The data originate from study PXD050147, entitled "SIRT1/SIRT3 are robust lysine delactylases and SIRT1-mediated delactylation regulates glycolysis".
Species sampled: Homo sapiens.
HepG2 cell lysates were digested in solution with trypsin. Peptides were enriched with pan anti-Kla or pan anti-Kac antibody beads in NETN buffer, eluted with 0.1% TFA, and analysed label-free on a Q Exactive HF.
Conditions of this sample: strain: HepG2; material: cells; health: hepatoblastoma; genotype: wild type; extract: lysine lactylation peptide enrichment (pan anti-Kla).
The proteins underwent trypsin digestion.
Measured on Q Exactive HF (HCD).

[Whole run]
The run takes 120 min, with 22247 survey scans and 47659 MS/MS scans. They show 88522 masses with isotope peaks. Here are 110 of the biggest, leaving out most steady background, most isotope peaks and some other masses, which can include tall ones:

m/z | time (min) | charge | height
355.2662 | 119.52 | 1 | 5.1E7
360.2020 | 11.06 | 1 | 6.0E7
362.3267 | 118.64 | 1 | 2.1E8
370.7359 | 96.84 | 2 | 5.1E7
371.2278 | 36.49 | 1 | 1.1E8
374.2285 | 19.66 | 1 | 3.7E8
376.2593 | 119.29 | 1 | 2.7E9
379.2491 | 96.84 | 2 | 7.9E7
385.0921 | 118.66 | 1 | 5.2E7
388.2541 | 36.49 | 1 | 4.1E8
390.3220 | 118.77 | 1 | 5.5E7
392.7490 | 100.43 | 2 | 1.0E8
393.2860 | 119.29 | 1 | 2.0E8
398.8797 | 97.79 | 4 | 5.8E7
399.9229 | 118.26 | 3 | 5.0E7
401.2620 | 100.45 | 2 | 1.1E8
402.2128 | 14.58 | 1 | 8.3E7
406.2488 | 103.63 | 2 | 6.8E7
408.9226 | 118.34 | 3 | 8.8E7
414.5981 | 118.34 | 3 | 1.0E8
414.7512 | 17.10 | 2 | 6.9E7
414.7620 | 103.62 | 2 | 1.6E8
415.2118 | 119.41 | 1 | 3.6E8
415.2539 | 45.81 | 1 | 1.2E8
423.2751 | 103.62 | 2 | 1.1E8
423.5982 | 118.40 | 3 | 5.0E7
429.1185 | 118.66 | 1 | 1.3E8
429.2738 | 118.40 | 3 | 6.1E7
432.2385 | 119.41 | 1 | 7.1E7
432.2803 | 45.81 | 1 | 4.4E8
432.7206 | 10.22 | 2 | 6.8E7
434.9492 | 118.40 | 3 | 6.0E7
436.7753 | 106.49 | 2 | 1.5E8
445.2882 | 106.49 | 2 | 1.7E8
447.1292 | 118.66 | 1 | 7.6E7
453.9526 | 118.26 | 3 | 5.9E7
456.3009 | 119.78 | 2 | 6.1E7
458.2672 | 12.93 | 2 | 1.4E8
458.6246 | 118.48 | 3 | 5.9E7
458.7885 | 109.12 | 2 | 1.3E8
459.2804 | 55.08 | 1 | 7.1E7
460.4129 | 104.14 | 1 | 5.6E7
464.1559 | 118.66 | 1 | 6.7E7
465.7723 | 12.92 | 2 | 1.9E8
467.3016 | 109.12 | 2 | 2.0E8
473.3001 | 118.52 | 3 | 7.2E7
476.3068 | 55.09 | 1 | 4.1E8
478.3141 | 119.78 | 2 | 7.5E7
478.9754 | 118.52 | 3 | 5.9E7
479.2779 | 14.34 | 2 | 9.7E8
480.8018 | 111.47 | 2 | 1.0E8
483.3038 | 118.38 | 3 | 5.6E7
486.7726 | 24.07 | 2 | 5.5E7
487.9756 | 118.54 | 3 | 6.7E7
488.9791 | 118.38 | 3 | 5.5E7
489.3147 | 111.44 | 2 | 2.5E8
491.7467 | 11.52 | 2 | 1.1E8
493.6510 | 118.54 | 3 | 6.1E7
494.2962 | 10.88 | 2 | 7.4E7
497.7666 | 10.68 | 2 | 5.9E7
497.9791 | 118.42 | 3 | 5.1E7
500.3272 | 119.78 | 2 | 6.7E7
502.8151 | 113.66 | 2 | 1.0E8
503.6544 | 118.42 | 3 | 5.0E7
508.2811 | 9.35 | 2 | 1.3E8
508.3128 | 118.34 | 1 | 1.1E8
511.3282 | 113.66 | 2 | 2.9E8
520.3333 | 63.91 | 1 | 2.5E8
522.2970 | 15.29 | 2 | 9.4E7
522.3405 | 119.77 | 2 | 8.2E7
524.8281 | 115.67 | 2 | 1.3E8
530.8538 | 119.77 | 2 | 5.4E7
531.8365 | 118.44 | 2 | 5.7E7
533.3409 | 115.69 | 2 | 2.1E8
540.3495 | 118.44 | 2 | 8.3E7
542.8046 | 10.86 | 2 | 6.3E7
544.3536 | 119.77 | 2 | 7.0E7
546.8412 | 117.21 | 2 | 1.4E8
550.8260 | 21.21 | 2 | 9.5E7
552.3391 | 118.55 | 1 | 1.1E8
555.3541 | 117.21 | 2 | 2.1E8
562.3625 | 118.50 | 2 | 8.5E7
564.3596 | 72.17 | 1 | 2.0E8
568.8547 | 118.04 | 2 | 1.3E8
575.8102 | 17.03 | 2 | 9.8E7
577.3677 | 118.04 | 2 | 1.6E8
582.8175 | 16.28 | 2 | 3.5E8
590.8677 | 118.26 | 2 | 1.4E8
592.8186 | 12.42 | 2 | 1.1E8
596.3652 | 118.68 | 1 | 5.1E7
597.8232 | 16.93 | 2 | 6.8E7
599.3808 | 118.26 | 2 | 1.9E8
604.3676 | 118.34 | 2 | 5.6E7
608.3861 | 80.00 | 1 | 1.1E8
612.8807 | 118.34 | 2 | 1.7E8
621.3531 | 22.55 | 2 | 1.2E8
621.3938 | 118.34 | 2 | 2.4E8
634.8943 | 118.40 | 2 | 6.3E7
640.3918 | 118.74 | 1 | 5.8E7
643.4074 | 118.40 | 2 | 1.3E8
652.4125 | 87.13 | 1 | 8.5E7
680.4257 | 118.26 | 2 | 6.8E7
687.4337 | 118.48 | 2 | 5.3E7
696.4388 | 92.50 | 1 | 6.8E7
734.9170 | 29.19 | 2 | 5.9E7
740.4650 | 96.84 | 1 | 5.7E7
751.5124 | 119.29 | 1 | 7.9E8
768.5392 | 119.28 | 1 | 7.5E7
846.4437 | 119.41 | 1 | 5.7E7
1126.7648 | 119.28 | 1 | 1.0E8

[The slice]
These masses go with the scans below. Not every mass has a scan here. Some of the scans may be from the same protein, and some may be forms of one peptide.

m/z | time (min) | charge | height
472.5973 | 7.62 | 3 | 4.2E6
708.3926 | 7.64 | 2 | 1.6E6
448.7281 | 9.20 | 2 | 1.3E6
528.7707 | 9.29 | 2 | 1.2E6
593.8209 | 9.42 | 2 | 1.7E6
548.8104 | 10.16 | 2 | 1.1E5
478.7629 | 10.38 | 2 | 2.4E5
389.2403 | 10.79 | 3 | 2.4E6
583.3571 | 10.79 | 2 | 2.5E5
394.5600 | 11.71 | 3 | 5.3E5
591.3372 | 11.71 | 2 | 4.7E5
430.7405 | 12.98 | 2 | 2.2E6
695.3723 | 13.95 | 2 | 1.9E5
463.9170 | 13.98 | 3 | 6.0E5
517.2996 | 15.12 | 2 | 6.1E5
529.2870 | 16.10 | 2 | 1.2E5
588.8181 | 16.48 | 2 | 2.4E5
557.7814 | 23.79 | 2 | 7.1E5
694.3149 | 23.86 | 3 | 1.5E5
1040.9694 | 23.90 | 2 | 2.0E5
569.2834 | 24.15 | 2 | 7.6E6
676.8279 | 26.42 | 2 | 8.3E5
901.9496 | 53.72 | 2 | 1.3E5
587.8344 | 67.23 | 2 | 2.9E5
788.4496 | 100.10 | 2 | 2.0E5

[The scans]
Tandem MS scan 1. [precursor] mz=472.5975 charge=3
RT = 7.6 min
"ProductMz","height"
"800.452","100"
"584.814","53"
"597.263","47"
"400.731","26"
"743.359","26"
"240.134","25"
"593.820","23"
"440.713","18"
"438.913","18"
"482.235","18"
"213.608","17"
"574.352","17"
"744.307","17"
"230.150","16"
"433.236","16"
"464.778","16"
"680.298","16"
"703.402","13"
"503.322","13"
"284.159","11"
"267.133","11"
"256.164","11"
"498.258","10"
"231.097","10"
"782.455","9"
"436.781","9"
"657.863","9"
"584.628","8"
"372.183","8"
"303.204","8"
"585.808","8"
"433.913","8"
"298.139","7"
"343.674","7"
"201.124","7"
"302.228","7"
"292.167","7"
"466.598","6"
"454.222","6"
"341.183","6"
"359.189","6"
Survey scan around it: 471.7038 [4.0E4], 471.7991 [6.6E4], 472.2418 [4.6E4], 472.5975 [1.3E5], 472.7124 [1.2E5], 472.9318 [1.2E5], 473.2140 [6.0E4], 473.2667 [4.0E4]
What it could be:
1. TKEEKPEAK[Lactyl]GVK, strong, 90%
Protein: Histone deacetylase 1 (HDAC1, Q13547)
Matched peaks: 230.150 is b2, 298.139 is PEA internal, 303.204 is y3, 341.183 is b3-H2O, 359.189 is b3, 400.731 is y7(2+), 438.913 is y11(3+), 464.778 is y8(2+), 466.598 is prec-H2O(3+), 498.258 is PEAK[Lactyl] internal, 503.322 is y4, 574.352 is y5, 584.814 is y10-H2O(2+), 585.808 is b10(2+), 593.820 is y10(2+), 657.863 is y11(2+), 703.402 is y6, 782.455 is y7-H2O, 800.452 is y7

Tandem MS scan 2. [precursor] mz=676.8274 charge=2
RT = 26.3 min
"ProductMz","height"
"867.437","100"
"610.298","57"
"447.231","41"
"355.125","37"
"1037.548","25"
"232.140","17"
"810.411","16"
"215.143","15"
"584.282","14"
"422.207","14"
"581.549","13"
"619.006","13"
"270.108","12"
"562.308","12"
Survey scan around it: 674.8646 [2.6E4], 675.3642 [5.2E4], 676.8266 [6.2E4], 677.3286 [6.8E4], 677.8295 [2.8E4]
What it could be:
1. EGEGLGK[Lactyl]YSQGR, strong, 90%
Protein: Cap-specific mRNA (nucleoside-2'-O-)-methyltransferase 1 (CMTR1, Q8N1G2)
Matched peaks: 232.140 is y2, 355.125 is b4-H2O, 447.231 is y4, 610.298 is y5, 810.411 is y6, 867.437 is y7, 1037.548 is y9

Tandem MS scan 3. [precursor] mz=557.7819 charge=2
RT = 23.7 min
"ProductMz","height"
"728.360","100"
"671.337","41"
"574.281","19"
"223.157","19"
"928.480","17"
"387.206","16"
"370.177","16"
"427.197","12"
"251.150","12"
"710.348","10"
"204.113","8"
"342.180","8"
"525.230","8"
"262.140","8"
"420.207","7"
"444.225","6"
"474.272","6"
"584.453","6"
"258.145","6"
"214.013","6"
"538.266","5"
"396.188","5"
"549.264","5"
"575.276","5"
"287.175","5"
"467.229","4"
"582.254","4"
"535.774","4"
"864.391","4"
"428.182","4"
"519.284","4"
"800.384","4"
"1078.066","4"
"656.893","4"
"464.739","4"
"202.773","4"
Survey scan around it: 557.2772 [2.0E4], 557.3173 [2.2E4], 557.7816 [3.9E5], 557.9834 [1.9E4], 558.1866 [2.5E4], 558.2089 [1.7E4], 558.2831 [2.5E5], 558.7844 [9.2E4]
What it could be:
1. WK[Lactyl]GPPGSADK, strong, 90%
Protein: Exosome RNA helicase MTR4 (MTREX, P42285)
Matched peaks: 258.145 is K[Lactyl]G internal, 262.140 is y2, 370.177 is b2-NH3, 387.206 is b2, 420.207 is y4, 427.197 is b3-NH3, 428.182 is PGSAD internal, 444.225 is b3, 464.739 is y9(2+), 525.230 is PPGSAD internal, 549.264 is prec-NH3(2+), 574.281 is y6, 671.337 is y7, 710.348 is y8-H2O, 728.360 is y8, 928.480 is y9

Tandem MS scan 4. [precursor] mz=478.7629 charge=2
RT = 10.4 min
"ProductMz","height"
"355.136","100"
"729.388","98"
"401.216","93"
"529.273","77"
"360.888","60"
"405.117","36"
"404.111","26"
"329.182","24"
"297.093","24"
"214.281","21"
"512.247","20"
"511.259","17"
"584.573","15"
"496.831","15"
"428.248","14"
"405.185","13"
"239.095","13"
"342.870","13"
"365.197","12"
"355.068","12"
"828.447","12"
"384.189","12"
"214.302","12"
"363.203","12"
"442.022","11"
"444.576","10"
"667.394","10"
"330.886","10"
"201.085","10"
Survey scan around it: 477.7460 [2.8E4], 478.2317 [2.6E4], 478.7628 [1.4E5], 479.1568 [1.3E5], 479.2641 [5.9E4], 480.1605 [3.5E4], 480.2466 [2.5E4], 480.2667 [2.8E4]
What it could be:
1. AGVK[Lactyl]QPER, moderate, 75%
Protein: PHD finger protein 3 (PHF3, Q92576), if the peptide is right
Matched peaks: 329.182 is K[Lactyl]Q internal, 365.197 is y5(2+), 384.189 is y3-NH3, 401.216 is y3, 428.248 is b4, 511.259 is y4-H2O, 512.247 is y4-NH3, 529.273 is y4, 729.388 is y5, 828.447 is y6

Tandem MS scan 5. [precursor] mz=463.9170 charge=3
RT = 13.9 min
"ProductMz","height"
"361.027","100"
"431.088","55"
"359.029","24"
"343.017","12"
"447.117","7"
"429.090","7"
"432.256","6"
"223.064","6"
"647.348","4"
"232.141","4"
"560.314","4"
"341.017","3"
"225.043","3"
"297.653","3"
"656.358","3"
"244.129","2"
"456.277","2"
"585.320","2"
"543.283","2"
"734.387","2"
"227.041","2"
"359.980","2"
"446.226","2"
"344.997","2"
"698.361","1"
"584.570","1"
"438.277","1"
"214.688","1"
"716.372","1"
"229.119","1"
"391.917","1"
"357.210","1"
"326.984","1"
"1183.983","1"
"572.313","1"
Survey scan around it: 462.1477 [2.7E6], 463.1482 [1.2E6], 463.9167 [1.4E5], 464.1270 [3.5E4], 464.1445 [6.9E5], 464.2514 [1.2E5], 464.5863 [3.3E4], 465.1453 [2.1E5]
What it could be:
1. KDIVEASSQK[Lactyl]GR, weak, 40%
Protein: Cap-specific mRNA (nucleoside-2'-O-)-methyltransferase 1 (CMTR1, Q8N1G2), if the peptide is right
Matched peaks: 232.141 is y2, 244.129 is b2, 357.210 is b3, 432.256 is y3, 438.277 is b4-H2O, 456.277 is b4, 543.283 is y4-NH3, 560.314 is y4, 585.320 is b5, 647.348 is y5, 656.358 is b6, 716.372 is y6-H2O, 734.387 is y6

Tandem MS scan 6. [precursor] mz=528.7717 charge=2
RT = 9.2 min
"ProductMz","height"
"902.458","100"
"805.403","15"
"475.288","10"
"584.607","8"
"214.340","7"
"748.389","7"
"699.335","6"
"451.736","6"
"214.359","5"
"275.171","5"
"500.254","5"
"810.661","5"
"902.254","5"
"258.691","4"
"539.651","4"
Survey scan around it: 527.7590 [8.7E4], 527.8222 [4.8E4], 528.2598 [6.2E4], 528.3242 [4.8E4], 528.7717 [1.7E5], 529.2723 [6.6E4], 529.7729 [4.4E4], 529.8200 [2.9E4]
What it could be:
1. GPPGSADK[Lactyl]AGK, strong, 90%
Protein: Exosome RNA helicase MTR4 (MTREX, P42285)
Matched peaks: 275.171 is y3, 451.736 is y9(2+), 475.288 is y4, 500.254 is y10(2+), 748.389 is y7, 805.403 is y8, 902.458 is y9

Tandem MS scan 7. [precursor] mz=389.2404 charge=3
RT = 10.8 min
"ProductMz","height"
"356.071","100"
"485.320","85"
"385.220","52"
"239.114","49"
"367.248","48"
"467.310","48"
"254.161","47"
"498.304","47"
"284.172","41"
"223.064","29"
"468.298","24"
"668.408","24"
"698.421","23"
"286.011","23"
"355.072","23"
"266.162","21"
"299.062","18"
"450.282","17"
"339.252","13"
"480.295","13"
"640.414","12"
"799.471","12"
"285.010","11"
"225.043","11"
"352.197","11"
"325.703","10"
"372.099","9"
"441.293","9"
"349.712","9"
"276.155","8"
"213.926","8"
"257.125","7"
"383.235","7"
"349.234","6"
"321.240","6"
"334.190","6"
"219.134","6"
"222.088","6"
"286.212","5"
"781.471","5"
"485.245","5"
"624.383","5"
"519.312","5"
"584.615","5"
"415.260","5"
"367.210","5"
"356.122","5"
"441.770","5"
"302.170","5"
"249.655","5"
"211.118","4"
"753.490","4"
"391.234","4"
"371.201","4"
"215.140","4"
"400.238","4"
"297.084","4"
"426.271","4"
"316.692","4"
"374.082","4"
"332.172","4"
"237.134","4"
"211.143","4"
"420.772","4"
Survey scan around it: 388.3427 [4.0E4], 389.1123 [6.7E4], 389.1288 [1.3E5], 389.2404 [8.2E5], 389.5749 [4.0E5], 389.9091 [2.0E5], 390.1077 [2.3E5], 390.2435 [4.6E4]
What it could be:
1. RPITK[Lactyl]ITHK, strong, 90%
Protein: PHD finger protein 3 (PHF3, Q92576)
Matched peaks: 211.118 is TH-CO internal, 211.143 is PI internal, 215.140 is IT internal, 237.134 is b2-NH3, 239.114 is TH internal, 249.655 is y4(2+), 254.161 is b2, 266.162 is y2-H2O, 284.172 is y2, 302.170 is TK[Lactyl] internal, 325.703 is b5-H2O(2+), 334.190 is ITH-H2O internal, 339.252 is a3, 349.234 is b3-H2O, 349.712 is y5(2+), 352.197 is ITH internal, 367.210 is y3-H2O, 367.248 is b3, 383.235 is prec-H2O(3+), 385.220 is y3, 391.234 is y6-H2O(2+), 400.238 is y6(2+), 441.770 is b7(2+), 450.282 is b4-H2O, 468.298 is b4, 480.295 is y4-H2O, 498.304 is y4, 640.414 is a5, 668.408 is b5, 698.421 is y5, 781.471 is y6-H2O, 799.471 is y6

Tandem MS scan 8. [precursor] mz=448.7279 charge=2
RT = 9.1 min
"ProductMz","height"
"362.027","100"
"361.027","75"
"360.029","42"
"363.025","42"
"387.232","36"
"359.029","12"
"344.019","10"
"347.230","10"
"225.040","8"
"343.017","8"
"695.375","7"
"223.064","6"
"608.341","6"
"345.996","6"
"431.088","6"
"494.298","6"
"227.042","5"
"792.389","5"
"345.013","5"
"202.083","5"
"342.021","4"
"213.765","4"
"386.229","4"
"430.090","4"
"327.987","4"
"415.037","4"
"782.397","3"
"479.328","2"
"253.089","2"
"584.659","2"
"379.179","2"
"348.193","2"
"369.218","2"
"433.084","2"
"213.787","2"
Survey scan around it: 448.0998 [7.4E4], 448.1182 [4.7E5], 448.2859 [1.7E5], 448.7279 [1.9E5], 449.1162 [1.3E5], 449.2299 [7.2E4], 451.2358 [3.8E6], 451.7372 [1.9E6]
What it could be:
1. NSSNFK[Lactyl]K, very weak, 35%
Protein: Histone deacetylase 1 (HDAC1, Q13547), if the peptide is right
Matched peaks: 202.083 is b2, 347.230 is y2, 348.193 is y5(2+), 494.298 is y3, 608.341 is y4, 695.375 is y5, 782.397 is y6

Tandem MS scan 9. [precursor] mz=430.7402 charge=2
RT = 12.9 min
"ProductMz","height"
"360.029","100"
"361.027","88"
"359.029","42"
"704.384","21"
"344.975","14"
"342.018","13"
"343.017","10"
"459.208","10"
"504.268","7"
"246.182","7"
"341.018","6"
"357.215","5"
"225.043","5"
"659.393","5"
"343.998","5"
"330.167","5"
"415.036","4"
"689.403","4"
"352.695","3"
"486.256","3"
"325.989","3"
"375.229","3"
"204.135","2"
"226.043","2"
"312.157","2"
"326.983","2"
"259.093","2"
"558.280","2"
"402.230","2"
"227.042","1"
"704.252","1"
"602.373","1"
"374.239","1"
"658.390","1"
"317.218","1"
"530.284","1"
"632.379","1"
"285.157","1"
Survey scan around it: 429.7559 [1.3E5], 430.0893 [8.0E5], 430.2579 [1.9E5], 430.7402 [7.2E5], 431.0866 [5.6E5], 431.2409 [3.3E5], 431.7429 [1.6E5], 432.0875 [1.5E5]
What it could be:
1. GVK[Lactyl]EEVK, weak, 40%
Protein: Histone deacetylase 1 (HDAC1, Q13547), if the peptide is right
Matched peaks: 246.182 is y2, 352.695 is y5(2+), 357.215 is b3, 402.230 is y6(2+), 486.256 is b4, 504.268 is y4, 704.384 is y5

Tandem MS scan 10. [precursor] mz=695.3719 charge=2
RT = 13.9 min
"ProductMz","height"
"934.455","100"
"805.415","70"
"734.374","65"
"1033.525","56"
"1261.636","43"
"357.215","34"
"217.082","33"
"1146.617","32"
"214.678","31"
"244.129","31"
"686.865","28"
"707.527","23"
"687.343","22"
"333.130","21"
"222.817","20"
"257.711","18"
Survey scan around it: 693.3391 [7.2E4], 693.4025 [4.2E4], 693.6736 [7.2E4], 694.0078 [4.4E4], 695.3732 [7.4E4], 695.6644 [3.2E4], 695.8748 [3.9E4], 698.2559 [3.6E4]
What it could be:
1. KDIVEASSQK[Lactyl]GR, strong, 85%
Protein: Cap-specific mRNA (nucleoside-2'-O-)-methyltransferase 1 (CMTR1, Q8N1G2)
Matched peaks: 244.129 is b2, 357.215 is b3, 686.865 is prec-NH3(2+), 734.374 is y6, 805.415 is y7, 934.455 is y8, 1033.525 is y9, 1146.617 is y10, 1261.636 is y11

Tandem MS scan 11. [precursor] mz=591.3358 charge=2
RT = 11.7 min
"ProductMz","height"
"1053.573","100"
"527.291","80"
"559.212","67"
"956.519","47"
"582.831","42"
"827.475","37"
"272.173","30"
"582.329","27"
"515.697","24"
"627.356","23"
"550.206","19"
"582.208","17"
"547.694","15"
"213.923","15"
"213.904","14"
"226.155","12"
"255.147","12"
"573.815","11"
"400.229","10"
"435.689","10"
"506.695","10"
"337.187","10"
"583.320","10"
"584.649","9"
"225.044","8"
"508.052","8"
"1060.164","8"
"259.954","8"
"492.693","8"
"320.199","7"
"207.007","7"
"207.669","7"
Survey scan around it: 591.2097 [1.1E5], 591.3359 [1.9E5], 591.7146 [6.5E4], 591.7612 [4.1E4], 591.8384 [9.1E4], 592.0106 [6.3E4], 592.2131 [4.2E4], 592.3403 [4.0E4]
What it could be:
1. KPEK[Lactyl]NLQPR, strong, 90%
Protein: PHD finger protein 3 (PHF3, Q92576)
Matched peaks: 226.155 is b2, 255.147 is y2-NH3, 272.173 is y2, 337.187 is b3-H2O, 400.229 is y3, 527.291 is y8(2+), 582.329 is prec-H2O(2+), 582.831 is prec-NH3(2+), 627.356 is y5, 827.475 is y6, 956.519 is y7, 1053.573 is y8

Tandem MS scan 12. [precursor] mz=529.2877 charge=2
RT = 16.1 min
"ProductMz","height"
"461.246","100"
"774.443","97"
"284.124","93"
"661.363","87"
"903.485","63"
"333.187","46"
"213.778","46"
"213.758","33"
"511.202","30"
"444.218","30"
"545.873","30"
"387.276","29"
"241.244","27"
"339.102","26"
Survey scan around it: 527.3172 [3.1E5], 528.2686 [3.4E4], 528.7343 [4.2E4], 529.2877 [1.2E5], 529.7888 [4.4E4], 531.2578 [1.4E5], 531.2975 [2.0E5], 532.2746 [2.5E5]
What it could be:
1. GPELK[Lactyl]QASR, strong, 90%
Protein: Transcription elongation factor SPT6 (SUPT6H, Q7KZ85)
Matched peaks: 284.124 is b3, 333.187 is y3, 444.218 is y4-NH3, 461.246 is y4, 661.363 is y5, 774.443 is y6, 903.485 is y7

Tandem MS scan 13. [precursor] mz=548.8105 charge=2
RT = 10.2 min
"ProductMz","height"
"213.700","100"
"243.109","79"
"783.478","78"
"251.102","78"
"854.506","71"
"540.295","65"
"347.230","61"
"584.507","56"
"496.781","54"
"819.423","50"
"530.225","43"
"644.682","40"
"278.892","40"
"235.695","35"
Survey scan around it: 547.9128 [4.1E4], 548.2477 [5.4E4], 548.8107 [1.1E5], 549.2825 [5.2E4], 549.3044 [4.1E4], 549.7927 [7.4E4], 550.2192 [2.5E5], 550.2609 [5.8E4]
What it could be:
1. NQAHSVLK[Lactyl]K, very weak, 35%
Protein: PHD finger protein 3 (PHF3, Q92576), if the peptide is right
Matched peaks: 243.109 is b2, 347.230 is y2, 540.295 is prec-NH3(2+), 783.478 is y6, 854.506 is y7

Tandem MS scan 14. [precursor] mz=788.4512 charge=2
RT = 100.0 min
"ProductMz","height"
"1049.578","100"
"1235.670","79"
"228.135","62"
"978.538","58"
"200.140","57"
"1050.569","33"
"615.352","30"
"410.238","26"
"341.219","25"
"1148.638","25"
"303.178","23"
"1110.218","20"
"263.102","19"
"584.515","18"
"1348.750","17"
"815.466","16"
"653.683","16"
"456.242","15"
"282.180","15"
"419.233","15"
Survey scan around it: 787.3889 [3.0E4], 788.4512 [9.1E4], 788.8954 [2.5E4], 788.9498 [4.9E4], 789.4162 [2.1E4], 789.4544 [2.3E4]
What it could be:
1. NLLSVAYK[Lactyl]NVVGAR, strong, 90%
Protein: 14-3-3 protein beta/alpha (YWHAB, P31946) (or a close relative)
Matched peaks: 200.140 is a2, 228.135 is b2, 303.178 is y3, 341.219 is b3, 410.238 is b4-H2O, 615.352 is y6, 815.466 is y7, 978.538 is y8, 1049.578 is y9, 1148.638 is y10, 1235.670 is y11, 1348.750 is y12

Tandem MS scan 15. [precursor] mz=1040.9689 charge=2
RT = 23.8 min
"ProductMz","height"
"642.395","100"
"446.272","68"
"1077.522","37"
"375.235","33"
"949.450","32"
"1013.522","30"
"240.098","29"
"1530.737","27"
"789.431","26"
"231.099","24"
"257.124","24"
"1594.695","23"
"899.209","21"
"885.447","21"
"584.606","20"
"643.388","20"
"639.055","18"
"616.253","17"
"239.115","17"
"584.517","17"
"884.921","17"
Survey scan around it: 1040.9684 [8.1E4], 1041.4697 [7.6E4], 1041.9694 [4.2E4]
What it could be:
1. TEQQESDSVQC[Carbamidomethyl]M[Oxidation]PVAK[Lactyl]R, strong, 90%
Protein: Nucleus accumbens-associated protein 1 (NACC1, Q96RE7)
Matched peaks: 231.099 is b2, 257.124 is QQ internal, 375.235 is y2, 446.272 is y3, 616.253 is b5, 642.395 is y5, 789.431 is y6, 949.450 is y7, 1013.522 is y8-CH4SO, 1077.522 is y8, 1594.695 is y13

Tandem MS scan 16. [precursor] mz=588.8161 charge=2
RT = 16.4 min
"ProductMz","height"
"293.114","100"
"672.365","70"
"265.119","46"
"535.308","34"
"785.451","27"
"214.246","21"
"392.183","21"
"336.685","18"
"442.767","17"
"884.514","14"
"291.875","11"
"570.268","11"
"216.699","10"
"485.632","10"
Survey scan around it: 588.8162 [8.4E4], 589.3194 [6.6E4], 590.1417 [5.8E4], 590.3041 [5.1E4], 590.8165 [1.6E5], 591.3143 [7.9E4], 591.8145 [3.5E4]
What it could be:
1. YEVIHSK[Lactyl]TK, moderate, 75%
2. YEVIHSKTK[Lactyl], very weak, 10%
Localization is not certain.
Protein: PHD finger protein 3 (PHF3, Q92576)
Matched peaks (first sequence): 265.119 is a2, 293.114 is b2, 336.685 is y5(2+), 392.183 is b3, 442.767 is y7(2+), 535.308 is y4, 672.365 is y5, 785.451 is y6, 884.514 is y7

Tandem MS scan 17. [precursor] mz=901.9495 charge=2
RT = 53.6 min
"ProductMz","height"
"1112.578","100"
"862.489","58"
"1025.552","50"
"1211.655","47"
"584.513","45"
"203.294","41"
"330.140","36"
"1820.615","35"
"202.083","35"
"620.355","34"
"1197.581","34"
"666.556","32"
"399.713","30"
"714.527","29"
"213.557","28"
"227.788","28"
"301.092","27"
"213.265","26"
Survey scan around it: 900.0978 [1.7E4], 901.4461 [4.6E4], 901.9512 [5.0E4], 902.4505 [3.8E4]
What it could be:
1. NSQSSSVSYLESK[Lactyl]SVK with an M+1 precursor, very weak, 35%
2. NSQSSSVSYLESKSVK[Lactyl] with an M+1 precursor, very weak, 5%
Localization is not certain.
Protein: PHD finger protein 3 (PHF3, Q92576), if the peptide is right
Matched peaks (first sequence): 202.083 is b2, 330.140 is b3, 620.355 is y5, 862.489 is y7, 1025.552 is y8, 1112.578 is y9, 1211.655 is y10

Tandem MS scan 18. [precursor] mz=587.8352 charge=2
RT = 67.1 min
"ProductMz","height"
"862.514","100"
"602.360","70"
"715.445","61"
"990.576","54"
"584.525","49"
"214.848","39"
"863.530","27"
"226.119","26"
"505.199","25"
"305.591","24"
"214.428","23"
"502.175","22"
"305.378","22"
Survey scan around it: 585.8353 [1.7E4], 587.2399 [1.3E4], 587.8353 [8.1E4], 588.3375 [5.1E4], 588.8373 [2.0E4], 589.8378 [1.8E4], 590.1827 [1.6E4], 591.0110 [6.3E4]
What it could be:
1. SPQFINLK[Lactyl]R, strong, 90%
Protein: PHD finger protein 3 (PHF3, Q92576)
Matched peaks: 226.119 is PQ internal, 602.360 is y4, 715.445 is y5, 862.514 is y6, 990.576 is y7

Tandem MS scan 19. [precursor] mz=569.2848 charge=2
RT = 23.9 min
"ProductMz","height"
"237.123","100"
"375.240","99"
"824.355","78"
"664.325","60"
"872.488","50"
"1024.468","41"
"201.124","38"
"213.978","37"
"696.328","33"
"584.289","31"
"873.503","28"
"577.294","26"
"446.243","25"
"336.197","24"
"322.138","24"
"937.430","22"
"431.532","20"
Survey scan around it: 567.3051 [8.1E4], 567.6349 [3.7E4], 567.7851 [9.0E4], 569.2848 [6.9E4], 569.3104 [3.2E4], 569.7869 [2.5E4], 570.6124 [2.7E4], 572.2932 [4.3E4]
What it could be:
1. ISIC[Carbamidomethyl]SSDK[Lactyl]R, moderate, 75%
Protein: Histone deacetylase 1 (HDAC1, Q13547), if the peptide is right
Matched peaks: 201.124 is b2, 375.240 is y2, 577.294 is y4, 664.325 is y5, 824.355 is y6, 937.430 is y7, 1024.468 is y8

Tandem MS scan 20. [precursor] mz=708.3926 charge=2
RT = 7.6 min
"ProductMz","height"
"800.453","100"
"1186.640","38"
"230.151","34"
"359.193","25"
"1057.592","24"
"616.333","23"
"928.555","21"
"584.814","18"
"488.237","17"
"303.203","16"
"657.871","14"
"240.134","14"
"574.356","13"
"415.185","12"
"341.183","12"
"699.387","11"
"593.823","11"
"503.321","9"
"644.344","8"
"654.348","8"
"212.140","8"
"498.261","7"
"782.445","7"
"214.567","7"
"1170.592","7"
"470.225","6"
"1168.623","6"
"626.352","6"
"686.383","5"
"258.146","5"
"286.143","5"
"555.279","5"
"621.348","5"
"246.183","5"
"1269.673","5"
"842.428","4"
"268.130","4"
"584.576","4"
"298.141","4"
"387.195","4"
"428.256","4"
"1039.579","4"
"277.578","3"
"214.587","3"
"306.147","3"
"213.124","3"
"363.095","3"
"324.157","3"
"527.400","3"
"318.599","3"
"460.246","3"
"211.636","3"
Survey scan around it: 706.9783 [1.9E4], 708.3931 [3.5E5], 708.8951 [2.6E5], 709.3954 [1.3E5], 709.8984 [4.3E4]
Same neutral mass as scan 1, at another charge and at about the same time. Recurring here: scan 1's b2, b3, y3, y4, y5, y7, y10(2+) and y11(2+).
What it could be:
1. TKEEKPEAK[Lactyl]GVK, strong, 90%
Protein: Histone deacetylase 1 (HDAC1, Q13547)
Matched peaks: 212.140 is b2-H2O, 213.124 is b2-NH3, 230.151 is b2, 240.134 is KE-H2O internal, 246.183 is y2, 258.146 is KE internal, 298.141 is PEA internal, 303.203 is y3, 341.183 is b3-H2O, 359.193 is b3, 470.225 is b4-H2O, 488.237 is b4, 498.261 is PEAK[Lactyl] internal, 503.321 is y4, 555.279 is PEAK[Lactyl]G internal, 574.356 is y5, 584.814 is y10-H2O(2+), 593.823 is y10(2+), 616.333 is b5, 654.348 is PEAK[Lactyl]GV internal, 657.871 is y11(2+), 699.387 is prec-H2O(2+), 782.445 is y7-H2O, 800.453 is y7, 842.428 is b7, 928.555 is y8, 1039.579 is y9-H2O, 1057.592 is y9, 1168.623 is y10-H2O, 1186.640 is y10, 1269.673 is b11

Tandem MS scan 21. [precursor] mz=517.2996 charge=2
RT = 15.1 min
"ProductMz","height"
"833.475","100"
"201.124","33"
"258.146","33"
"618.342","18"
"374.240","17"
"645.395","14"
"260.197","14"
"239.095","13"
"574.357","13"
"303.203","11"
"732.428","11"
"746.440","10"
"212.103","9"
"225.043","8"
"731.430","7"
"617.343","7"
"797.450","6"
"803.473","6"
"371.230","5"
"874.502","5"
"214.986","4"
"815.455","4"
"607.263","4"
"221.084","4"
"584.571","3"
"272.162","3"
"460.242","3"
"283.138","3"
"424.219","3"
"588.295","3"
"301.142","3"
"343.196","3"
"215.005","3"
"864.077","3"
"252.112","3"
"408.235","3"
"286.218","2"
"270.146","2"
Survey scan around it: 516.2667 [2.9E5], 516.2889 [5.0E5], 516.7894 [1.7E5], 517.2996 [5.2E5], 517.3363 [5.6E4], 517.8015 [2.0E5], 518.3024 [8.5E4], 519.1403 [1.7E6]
What it could be:
1. TVSTAK[Lactyl]AGVK, moderate, 75%
Protein: PHD finger protein 3 (PHF3, Q92576), if the peptide is right
Matched peaks: 201.124 is b2, 270.146 is b3-H2O, 272.162 is AK[Lactyl] internal, 303.203 is y3, 343.196 is AK[Lactyl]A internal, 374.240 is y4, 408.235 is y8-H2O(2+), 460.242 is b5, 574.357 is y5, 645.395 is y6, 746.440 is y7, 833.475 is y8

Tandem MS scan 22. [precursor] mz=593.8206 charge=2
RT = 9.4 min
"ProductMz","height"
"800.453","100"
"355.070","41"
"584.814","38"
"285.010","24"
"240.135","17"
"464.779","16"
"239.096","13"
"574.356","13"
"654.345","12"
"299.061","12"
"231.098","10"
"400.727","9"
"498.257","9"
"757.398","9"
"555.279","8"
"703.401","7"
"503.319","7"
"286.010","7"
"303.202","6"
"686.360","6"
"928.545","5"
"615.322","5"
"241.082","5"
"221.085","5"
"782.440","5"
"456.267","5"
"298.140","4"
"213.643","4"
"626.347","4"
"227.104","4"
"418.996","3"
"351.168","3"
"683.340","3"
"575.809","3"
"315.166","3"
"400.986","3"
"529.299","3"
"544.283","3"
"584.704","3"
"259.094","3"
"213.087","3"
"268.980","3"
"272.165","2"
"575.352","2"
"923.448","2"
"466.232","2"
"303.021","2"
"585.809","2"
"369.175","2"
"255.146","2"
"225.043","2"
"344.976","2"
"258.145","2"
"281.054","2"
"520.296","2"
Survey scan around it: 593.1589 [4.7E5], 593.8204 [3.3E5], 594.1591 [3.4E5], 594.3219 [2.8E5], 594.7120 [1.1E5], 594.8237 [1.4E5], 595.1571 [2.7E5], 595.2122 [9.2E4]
Compared with scan 20, the neutral mass is about 229.14 Da lighter. Shared peaks include scan 20's y3, y4, y5, y7 and y8. Moved by the same mass: scan 20's b4 to 259.094 (b2 here).
What it could be:
1. EEKPEAK[Lactyl]GVK, moderate, 75%
Protein: Histone deacetylase 1 (HDAC1, Q13547), if the peptide is right
Matched peaks: 227.104 is PE internal, 231.098 is a2, 240.135 is EK-H2O internal, 241.082 is b2-H2O, 258.145 is EK internal, 259.094 is b2, 298.140 is b5-H2O(2+), 303.202 is y3, 369.175 is b3-H2O, 400.727 is y7(2+), 456.267 is y8-NH3(2+), 464.779 is y8(2+), 466.232 is b4-H2O, 498.257 is PEAK[Lactyl] internal, 503.319 is y4, 520.296 is y9-H2O(2+), 529.299 is y9(2+), 555.279 is PEAK[Lactyl]G internal, 574.356 is y5, 584.814 is prec-H2O(2+), 654.345 is PEAK[Lactyl]GV internal, 703.401 is y6, 782.440 is y7-H2O, 800.453 is y7, 923.448 is b8-H2O, 928.545 is y8

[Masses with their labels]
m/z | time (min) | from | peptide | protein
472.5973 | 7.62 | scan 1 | TKEEKPEAK[Lactyl]GVK | HDAC1
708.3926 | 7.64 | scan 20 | TKEEKPEAK[Lactyl]GVK | HDAC1
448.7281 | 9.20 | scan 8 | NSSNFK[Lactyl]K (only a guess) | HDAC1, if the peptide is right
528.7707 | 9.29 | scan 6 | GPPGSADK[Lactyl]AGK | MTREX
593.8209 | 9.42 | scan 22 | EEKPEAK[Lactyl]GVK (uncertain) | HDAC1, if the peptide is right
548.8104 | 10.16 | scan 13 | NQAHSVLK[Lactyl]K (only a guess) | PHF3, if the peptide is right
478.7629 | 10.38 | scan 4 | AGVK[Lactyl]QPER (uncertain) | PHF3, if the peptide is right
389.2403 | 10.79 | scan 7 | RPITK[Lactyl]ITHK | PHF3
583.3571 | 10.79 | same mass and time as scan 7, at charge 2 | RPITK[Lactyl]ITHK | PHF3
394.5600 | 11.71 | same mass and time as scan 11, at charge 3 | KPEK[Lactyl]NLQPR | PHF3
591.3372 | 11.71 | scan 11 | KPEK[Lactyl]NLQPR | PHF3
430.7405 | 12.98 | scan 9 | GVK[Lactyl]EEVK (only a guess) | HDAC1, if the peptide is right
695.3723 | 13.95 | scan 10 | KDIVEASSQK[Lactyl]GR | CMTR1
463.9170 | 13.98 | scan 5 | KDIVEASSQK[Lactyl]GR (only a guess) | CMTR1, if the peptide is right
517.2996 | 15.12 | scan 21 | TVSTAK[Lactyl]AGVK (uncertain) | PHF3, if the peptide is right
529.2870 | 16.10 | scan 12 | GPELK[Lactyl]QASR | SUPT6H
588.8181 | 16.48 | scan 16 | YEVIHSK[Lactyl]TK (site uncertain) | PHF3
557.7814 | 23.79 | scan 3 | WK[Lactyl]GPPGSADK | MTREX
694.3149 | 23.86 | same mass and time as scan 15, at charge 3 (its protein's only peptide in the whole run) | TEQQESDSVQC[Carbamidomethyl]M[Oxidation]PVAK[Lactyl]R | NACC1 (rests on one peptide)
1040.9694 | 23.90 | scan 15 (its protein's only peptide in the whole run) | TEQQESDSVQC[Carbamidomethyl]M[Oxidation]PVAK[Lactyl]R | NACC1 (rests on one peptide)
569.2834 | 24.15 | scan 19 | ISIC[Carbamidomethyl]SSDK[Lactyl]R (uncertain) | HDAC1, if the peptide is right
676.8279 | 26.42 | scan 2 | EGEGLGK[Lactyl]YSQGR | CMTR1
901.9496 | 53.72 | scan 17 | NSQSSSVSYLESK[Lactyl]SVK with an M+1 precursor (only a guess) | PHF3, if the peptide is right
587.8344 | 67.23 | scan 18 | SPQFINLK[Lactyl]R | PHF3
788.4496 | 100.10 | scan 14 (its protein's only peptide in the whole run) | NLLSVAYK[Lactyl]NVVGAR | YWHAB (or a close relative) (rests on one peptide)

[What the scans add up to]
- Scans 2 and 10: 2 peptides of Cap-specific mRNA (nucleoside-2'-O-)-methyltransferase 1 (CMTR1, Q8N1G2). These scans cover residues 102-125 of its 835 residues. Scan 5 may belong here too.
- Scans 3 and 6: 2 peptides of Exosome RNA helicase MTR4 (MTREX, P42285). These scans cover residues 34-46 of its 1042 residues.
- Scans 7, 11, 16 and 18: 4 peptides of PHD finger protein 3 (PHF3, Q92576). These scans cover residues 514-522, 665-673, 1048-1056 and 1642-1650 of its 2039 residues. Scans 4, 13, 17 and 21 may belong here too.